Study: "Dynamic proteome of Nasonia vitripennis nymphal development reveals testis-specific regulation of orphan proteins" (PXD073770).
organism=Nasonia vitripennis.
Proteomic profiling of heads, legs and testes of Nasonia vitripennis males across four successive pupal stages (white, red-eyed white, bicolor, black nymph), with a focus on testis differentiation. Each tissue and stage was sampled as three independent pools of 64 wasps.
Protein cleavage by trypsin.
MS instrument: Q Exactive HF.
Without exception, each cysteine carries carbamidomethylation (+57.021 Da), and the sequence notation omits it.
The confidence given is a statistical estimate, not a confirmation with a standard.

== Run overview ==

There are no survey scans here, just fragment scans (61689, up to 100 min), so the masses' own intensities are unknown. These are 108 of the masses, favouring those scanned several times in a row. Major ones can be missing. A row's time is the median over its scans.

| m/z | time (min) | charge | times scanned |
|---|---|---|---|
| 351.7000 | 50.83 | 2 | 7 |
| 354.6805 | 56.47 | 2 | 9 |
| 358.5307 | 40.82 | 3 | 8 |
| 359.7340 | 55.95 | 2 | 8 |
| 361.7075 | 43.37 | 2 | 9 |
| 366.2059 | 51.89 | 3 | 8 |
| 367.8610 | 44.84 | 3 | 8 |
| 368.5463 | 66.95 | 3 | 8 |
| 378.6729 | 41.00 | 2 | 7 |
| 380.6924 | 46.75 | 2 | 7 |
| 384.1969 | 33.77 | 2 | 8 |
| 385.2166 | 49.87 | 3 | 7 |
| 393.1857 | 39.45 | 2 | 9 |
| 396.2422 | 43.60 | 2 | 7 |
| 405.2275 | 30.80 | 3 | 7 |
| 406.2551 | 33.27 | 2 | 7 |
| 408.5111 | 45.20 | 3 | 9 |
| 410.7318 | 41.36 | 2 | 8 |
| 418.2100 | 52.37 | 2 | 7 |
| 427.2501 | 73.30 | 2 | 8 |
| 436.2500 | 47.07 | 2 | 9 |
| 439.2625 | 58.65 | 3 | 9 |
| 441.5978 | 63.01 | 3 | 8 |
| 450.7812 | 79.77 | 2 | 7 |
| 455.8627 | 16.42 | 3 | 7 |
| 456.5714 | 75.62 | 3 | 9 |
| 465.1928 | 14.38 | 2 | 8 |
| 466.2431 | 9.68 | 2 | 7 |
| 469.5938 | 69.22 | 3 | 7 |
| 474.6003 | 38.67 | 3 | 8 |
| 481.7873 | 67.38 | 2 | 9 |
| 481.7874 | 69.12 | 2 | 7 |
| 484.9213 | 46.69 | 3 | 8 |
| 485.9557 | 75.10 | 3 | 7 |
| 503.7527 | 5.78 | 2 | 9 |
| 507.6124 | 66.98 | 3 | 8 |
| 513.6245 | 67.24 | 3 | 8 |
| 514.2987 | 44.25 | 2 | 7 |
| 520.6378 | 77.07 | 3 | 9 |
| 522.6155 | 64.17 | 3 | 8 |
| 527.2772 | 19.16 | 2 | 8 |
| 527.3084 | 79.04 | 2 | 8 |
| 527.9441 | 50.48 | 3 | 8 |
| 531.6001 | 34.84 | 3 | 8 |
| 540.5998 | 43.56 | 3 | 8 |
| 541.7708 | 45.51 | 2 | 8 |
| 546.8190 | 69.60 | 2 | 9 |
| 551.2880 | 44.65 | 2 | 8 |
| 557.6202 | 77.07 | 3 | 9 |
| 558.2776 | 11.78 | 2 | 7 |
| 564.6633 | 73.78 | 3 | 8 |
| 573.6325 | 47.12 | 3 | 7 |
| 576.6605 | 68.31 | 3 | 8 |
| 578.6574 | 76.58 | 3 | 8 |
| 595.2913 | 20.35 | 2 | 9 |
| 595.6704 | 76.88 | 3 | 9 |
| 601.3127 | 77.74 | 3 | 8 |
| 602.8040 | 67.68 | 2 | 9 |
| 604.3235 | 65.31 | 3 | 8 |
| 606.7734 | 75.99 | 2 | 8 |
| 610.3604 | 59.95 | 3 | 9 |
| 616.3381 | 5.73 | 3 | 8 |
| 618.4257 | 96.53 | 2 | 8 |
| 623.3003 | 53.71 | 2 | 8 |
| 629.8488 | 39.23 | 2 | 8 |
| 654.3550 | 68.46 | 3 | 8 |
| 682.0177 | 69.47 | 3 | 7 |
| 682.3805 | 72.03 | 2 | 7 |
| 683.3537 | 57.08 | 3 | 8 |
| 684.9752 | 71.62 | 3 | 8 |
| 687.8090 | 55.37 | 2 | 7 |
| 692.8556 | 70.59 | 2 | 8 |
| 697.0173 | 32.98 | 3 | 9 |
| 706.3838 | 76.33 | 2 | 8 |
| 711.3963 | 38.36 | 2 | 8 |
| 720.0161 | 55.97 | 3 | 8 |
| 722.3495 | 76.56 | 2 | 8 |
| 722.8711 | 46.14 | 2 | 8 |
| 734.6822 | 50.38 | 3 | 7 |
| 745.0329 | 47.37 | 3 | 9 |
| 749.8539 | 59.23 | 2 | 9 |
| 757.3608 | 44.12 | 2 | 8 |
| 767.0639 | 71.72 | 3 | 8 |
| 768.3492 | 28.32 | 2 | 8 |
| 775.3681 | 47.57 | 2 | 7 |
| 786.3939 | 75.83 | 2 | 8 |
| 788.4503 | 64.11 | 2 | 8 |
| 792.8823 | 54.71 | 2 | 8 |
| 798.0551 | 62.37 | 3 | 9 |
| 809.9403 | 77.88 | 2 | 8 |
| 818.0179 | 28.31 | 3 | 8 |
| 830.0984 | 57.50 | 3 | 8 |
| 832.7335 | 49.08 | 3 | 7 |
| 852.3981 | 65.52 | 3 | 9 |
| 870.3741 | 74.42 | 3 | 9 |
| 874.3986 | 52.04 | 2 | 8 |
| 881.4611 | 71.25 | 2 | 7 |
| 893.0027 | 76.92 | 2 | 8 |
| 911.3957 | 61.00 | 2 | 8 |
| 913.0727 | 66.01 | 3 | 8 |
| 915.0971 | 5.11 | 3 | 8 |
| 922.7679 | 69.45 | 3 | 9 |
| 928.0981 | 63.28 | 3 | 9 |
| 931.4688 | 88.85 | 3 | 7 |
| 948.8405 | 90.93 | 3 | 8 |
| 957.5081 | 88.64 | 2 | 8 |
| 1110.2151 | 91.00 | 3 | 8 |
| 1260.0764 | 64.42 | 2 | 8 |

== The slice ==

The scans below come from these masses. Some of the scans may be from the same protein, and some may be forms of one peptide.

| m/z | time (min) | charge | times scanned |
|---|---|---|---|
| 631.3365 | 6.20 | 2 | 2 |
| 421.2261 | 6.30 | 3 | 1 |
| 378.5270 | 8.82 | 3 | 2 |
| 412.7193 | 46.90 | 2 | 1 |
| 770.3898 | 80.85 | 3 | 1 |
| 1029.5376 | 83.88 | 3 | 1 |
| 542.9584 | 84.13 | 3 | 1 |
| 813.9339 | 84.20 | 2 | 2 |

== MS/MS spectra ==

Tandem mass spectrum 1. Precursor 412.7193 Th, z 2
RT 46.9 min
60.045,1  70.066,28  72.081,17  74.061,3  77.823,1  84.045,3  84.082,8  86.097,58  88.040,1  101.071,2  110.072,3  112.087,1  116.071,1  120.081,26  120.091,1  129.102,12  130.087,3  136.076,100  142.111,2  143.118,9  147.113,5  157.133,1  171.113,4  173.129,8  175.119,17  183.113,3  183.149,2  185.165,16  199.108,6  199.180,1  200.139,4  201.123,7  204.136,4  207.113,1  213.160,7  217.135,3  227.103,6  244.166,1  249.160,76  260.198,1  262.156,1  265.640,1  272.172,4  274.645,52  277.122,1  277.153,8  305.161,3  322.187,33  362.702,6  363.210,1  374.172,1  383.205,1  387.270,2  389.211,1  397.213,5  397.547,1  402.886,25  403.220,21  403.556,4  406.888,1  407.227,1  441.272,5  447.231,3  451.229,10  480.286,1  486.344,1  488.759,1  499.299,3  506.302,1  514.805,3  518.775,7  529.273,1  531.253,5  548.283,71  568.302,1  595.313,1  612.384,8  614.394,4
Top hit: unidentified

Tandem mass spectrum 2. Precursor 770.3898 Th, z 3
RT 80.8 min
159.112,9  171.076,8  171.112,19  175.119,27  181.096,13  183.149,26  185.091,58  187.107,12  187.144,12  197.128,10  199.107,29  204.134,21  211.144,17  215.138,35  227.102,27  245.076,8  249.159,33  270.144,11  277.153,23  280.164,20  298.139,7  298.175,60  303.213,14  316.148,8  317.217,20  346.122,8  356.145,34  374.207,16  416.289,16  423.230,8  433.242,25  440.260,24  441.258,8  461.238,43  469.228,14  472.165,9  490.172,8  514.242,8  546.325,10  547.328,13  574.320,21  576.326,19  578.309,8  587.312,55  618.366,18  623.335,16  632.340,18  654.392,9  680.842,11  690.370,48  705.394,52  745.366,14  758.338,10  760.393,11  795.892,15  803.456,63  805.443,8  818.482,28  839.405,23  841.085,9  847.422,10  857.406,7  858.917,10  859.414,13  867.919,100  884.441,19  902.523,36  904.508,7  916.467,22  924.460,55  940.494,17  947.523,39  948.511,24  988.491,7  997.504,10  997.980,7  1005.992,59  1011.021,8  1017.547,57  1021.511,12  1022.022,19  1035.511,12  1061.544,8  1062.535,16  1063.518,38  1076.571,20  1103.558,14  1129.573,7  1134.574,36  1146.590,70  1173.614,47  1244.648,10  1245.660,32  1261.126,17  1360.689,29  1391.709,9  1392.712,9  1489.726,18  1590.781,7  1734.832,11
Top hit: SPIYLGSTEDVEDVLNCIKR selected as M+1
Match confidence: 99%
Competing matches: -
Fragment annotation: 175.119 [y(1)], 303.213 [y(2)], 576.326 [y(4)], 690.370 [y(5)], 803.456 [y(6)], 902.523 [y(7)], 1017.547 [y(8)], 1146.590 [y(9)], 1245.660 [y(10)], 623.335 [y(10) 2+], 1360.689 [y(11)], 680.842 [y(11) 2+], 1489.726 [y(12)], 745.366 [y(12) 2+], 1590.781 [y(13)], 795.892 [y(13) 2+], 839.405 [y(14) 2+], 1734.832 [y(15)], 867.919 [y(15) 2+], 924.460 [y(16) 2+], 1005.992 [y(17) 2+], 1062.535 [y(18) 2+], 185.091 [b(2)], 298.175 [b(3)], 461.238 [b(4)], 574.320 [b(5)], 1129.573 [y(9)-NH3], 858.917 [y(15)-H2O 2+], 859.414 [y(15)-NH3 2+], 280.164 [b(3)-H2O], 433.242 [a(4)], 546.325 [a(5)], 171.112 [internal LG], 183.149 [internal PI-CO], 211.144 [internal PI], 245.076 [internal ED], 249.159 [internal IY-CO], 277.153 [internal IY], 346.122 [internal TED], 374.207 [internal PIY], 547.328 [a(5) isotope]

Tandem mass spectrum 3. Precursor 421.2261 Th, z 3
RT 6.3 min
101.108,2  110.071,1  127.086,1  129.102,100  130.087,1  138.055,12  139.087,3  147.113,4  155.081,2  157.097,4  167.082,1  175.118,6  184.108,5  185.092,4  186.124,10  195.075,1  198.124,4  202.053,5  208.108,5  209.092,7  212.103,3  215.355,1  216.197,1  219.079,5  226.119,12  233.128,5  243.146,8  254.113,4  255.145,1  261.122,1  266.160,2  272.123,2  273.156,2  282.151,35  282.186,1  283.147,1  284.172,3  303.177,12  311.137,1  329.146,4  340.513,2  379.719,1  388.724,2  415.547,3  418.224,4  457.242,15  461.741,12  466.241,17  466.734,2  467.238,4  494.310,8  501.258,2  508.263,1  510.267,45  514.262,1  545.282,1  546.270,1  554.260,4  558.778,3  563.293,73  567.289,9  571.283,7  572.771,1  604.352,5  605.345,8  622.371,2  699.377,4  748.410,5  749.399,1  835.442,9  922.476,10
Top hit: KNPSSGKPYGAR
Match confidence: 99%
Competing matches: -
Fragment annotation: 175.118 [y(1)], 303.177 [y(3)], 466.241 [y(4)], 563.293 [y(5)], 282.151 [y(5) 2+], 748.410 [y(7)], 835.442 [y(8)], 418.224 [y(8) 2+], 922.476 [y(9)], 461.741 [y(9) 2+], 510.267 [y(10) 2+], 340.513 [y(10) 3+], 567.289 [y(11) 2+], 243.146 [b(2)], 514.262 [b(5)], 571.283 [b(6)], 699.377 [b(7)], 546.270 [y(5)-NH3], 501.258 [y(10)-H2O 2+], 558.778 [y(11)-NH3 2+], 226.119 [b(2)-NH3], 554.260 [b(6)-NH3], 101.108 [a(1)], 415.547 [parent-NH3 3+], 157.097 [internal PS-CO], 167.082 [internal PS-H2O], 184.108 [internal NP-CO], 185.092 [internal PS], 186.124 [internal GK], 212.103 [internal NP], 233.128 [internal PY-CO], 254.113 [internal PSS-H2O], 255.145 [internal SGK-H2O], 261.122 [internal PY], 272.123 [internal PSS], 273.156 [internal SGK], 329.146 [internal PSSG], 457.242 [internal PSSGK]

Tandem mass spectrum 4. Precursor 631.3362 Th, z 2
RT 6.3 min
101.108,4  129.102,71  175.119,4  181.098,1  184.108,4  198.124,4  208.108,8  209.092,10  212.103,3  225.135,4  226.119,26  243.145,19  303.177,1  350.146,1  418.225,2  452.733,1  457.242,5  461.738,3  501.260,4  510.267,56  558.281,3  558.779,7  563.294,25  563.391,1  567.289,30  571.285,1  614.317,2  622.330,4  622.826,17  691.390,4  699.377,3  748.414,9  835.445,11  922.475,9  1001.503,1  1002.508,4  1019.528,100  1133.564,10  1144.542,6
The same neutral mass as scan 3, in a different charge state and at about the same time. Recurring here: that scan's y(5), y(7), y(8), y(8) 2+, y(9), y(9) 2+, y(10) 2+ and y(11) 2+.
Top hit: KNPSSGKPYGAR
Match confidence: 99%
Competing matches: -
Fragment annotation: 175.119 [y(1)], 303.177 [y(3)], 563.294 [y(5)], 691.390 [y(6)], 748.414 [y(7)], 835.445 [y(8)], 418.225 [y(8) 2+], 922.475 [y(9)], 461.738 [y(9) 2+], 1019.528 [y(10)], 510.267 [y(10) 2+], 1133.564 [y(11)], 567.289 [y(11) 2+], 243.145 [b(2)], 571.285 [b(6)], 699.377 [b(7)], 452.733 [y(9)-H2O 2+], 1002.508 [y(10)-NH3], 501.260 [y(10)-H2O 2+], 558.281 [y(11)-H2O 2+], 558.779 [y(11)-NH3 2+], 225.135 [b(2)-H2O], 226.119 [b(2)-NH3], 101.108 [a(1)], 622.330 [parent-H2O 2+], 622.826 [parent-NH3 2+], 184.108 [internal NP-CO], 212.103 [internal NP], 457.242 [internal PSSGK]

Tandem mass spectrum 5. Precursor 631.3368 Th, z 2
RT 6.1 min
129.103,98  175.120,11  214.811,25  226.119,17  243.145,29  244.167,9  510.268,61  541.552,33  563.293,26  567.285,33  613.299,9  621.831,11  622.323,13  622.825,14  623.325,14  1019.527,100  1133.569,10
The same precursor as scan 4 and at about the same time. Shared peaks include scan 4's b(2), y(1), y(5), y(10), y(10) 2+, y(11) and y(11) 2+.
Top hit: KNPSSGKPYGAR
Match confidence: 90%
Competing matches: -
Fragment annotation: 175.120 [y(1)], 563.293 [y(5)], 1019.527 [y(10)], 510.268 [y(10) 2+], 1133.569 [y(11)], 567.285 [y(11) 2+], 243.145 [b(2)], 226.119 [b(2)-NH3], 622.825 [parent-NH3 2+], 623.325 [parent-NH3 2+ isotope]

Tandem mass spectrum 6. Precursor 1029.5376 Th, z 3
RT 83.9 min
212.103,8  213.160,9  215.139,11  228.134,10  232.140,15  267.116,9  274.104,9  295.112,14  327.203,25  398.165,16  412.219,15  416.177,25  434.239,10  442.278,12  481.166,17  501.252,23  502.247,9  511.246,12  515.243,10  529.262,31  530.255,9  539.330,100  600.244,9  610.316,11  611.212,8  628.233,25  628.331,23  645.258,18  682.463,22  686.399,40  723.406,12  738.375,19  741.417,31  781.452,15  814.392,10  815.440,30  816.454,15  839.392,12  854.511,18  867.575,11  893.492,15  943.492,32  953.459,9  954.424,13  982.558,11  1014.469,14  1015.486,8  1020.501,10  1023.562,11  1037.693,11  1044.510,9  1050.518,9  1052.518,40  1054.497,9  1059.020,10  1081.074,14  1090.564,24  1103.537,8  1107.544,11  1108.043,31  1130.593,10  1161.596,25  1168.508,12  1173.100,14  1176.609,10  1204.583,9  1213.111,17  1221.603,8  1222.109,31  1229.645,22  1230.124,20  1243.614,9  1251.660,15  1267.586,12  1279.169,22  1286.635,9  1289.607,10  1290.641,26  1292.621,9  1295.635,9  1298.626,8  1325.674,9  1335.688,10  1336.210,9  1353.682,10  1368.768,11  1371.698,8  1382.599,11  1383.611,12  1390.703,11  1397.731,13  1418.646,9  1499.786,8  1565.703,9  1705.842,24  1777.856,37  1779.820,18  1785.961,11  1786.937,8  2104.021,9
Top hit: no peptide assigned

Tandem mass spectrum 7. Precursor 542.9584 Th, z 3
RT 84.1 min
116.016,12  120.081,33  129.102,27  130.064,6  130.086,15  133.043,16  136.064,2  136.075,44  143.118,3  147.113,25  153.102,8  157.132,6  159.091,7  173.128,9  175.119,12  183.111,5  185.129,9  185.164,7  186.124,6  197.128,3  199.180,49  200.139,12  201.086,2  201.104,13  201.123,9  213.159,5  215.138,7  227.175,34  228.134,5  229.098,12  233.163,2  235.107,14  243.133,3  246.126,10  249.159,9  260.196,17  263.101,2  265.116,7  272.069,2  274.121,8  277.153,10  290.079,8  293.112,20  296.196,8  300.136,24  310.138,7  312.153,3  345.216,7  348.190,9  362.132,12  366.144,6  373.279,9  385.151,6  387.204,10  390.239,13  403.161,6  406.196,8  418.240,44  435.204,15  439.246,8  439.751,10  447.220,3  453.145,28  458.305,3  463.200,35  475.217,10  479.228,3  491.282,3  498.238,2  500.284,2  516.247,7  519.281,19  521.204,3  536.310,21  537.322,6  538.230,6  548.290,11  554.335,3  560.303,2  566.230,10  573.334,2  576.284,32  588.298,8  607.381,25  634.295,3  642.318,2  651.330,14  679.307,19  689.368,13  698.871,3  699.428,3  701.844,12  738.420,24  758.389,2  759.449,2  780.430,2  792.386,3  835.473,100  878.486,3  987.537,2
Top hit: LLYECIPMAYIIK
Match confidence: 99%
Competing matches: -
Fragment annotation: 147.113 [y(1)], 260.196 [y(2)], 373.279 [y(3)], 607.381 [y(5)], 738.420 [y(6)], 835.473 [y(7)], 418.240 [y(7) 2+], 227.175 [b(2)], 390.239 [b(3)], 519.281 [b(4)], 679.307 [b(5)], 129.102 [y(1)-H2O], 130.086 [y(1)-NH3], 199.180 [a(2)], 491.282 [a(4)], 300.136 [internal PMA], 348.190 [internal AYI], 385.151 [internal ECI-H2O], 403.161 [internal ECI], 406.196 [internal LYE], 453.145 [internal YEC], 463.200 [internal PMAY], 479.228 [internal MAYI], 566.230 [internal LYEC], 576.284 [internal PMAYI], 689.368 [internal PMAYII], 133.043 [imm(C(cam))], 136.075 [imm(Y)]

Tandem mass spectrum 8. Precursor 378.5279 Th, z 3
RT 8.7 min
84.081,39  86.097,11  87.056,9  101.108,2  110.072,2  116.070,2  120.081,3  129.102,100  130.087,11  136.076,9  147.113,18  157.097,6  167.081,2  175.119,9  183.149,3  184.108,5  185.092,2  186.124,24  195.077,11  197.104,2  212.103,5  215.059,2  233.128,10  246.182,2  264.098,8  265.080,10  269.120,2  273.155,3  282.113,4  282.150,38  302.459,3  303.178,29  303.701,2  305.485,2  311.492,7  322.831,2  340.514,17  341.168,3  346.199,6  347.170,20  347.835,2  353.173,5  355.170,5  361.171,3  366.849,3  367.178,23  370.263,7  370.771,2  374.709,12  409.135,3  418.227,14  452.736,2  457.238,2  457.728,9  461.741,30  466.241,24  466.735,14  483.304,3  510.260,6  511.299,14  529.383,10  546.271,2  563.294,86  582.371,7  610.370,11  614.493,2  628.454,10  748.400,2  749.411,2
Against scan 3, the neutral mass is about 128.09 Da lighter. The peaks in common include scan 3's y(1), y(3), y(4), y(5), y(5) 2+, y(8) 2+, y(9) 2+ and y(10) 3+.
Top hit: NPSSGKPYGAR
Match confidence: 99%
Competing matches: -
Fragment annotation: 175.119 [y(1)], 303.178 [y(3)], 466.241 [y(4)], 563.294 [y(5)], 282.150 [y(5) 2+], 346.199 [y(6) 2+], 374.709 [y(7) 2+], 418.227 [y(8) 2+], 461.741 [y(9) 2+], 340.514 [y(10) 3+], 212.103 [b(2)], 546.271 [y(5)-NH3], 452.736 [y(9)-H2O 2+], 195.077 [b(2)-NH3], 87.056 [a(1)], 184.108 [a(2)], 157.097 [internal PS-CO], 167.081 [internal PS-H2O], 185.092 [internal PS], 186.124 [internal GK], 273.155 [internal SGK], 457.238 [internal PSSGK], 84.081 [imm(K-NH3)], 101.108 [imm(K)], 136.076 [imm(Y)]

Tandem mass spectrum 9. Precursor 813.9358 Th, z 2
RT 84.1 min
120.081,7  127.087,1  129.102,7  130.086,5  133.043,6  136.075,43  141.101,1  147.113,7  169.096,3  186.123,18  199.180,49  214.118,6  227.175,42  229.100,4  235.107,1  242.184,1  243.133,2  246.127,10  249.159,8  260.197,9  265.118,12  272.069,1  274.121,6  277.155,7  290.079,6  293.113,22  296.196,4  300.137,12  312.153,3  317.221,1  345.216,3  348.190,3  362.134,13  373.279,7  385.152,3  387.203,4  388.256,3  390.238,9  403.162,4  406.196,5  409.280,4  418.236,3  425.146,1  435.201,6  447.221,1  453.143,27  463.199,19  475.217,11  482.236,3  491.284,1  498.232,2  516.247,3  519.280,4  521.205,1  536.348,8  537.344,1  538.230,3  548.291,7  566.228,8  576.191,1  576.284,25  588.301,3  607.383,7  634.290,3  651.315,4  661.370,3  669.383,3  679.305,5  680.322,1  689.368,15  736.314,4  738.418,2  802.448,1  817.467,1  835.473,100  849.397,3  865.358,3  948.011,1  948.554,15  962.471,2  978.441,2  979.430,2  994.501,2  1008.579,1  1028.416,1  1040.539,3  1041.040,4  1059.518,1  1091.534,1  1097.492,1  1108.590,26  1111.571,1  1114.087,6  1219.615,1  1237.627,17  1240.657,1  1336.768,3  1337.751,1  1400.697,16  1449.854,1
Same neutral mass as scan 7, in a different charge state and at about the same time. The peaks in common include that scan's b(5), y(1), y(2), y(3), y(5), y(6), y(7) and y(7) 2+.
Top hit: LLYECIPMAYIIK
Match confidence: 99%
Competing matches: -
Fragment annotation: 147.113 [y(1)], 260.197 [y(2)], 373.279 [y(3)], 536.348 [y(4)], 607.383 [y(5)], 738.418 [y(6)], 835.473 [y(7)], 418.236 [y(7) 2+], 948.554 [y(8)], 1108.590 [y(9)], 1237.627 [y(10)], 1400.697 [y(11)], 227.175 [b(2)], 390.238 [b(3)], 519.280 [b(4)], 679.305 [b(5)], 1091.534 [b(9)], 129.102 [y(1)-H2O], 130.086 [y(1)-NH3], 242.184 [y(2)-H2O], 1219.615 [y(10)-H2O], 199.180 [a(2)], 491.284 [a(4)], 651.315 [a(5)], 229.100 [internal PM], 235.107 [internal AY], 246.127 [internal CI-CO], 249.159 [internal LY-CO], 265.118 [internal YE-CO], 272.069 [internal EC-H2O], 274.121 [internal CI], 277.155 [internal LY], 290.079 [internal EC], 293.113 [internal YE], 300.137 [internal PMA], 348.190 [internal AYI], 385.152 [internal ECI-H2O], 403.162 [internal ECI], 406.196 [internal LYE], 453.143 [internal YEC], 463.199 [internal PMAY], 566.228 [internal LYEC], 576.284 [internal PMAYI], 689.368 [internal PMAYII], 133.043 [imm(C(cam))], 136.075 [imm(Y)]

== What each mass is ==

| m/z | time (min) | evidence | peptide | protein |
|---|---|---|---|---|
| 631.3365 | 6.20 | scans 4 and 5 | KNPSSGKPYGAR | Fructose-1,6-bisphosphatase isozyme 2 (A0A7M7IPB6) |
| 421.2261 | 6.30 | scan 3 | KNPSSGKPYGAR | Fructose-1,6-bisphosphatase isozyme 2 (A0A7M7IPB6) |
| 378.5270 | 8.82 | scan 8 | NPSSGKPYGAR | Fructose-1,6-bisphosphatase isozyme 2 (A0A7M7IPB6) |
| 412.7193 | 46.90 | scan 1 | unlabelled | - |
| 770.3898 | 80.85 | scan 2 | SPIYLGSTEDVEDVLNCIKR selected as M+1 | Fructose-1,6-bisphosphatase isozyme 2 (A0A7M7IPB6) |
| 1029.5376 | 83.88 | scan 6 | unlabelled | - |
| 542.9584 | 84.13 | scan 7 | LLYECIPMAYIIK | Fructose-1,6-bisphosphatase isozyme 2 (A0A7M7IPB6) |
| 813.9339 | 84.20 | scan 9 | LLYECIPMAYIIK | Fructose-1,6-bisphosphatase isozyme 2 (A0A7M7IPB6) |

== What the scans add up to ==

- Scans 2, 3, 4, 5, 7, 8 and 9: 4 peptides of Fructose-1,6-bisphosphatase isozyme 2 (100114529, A0A7M7IPB6). These scans cover residues 235-246, 280-292 and 317-336 of its 338 residues.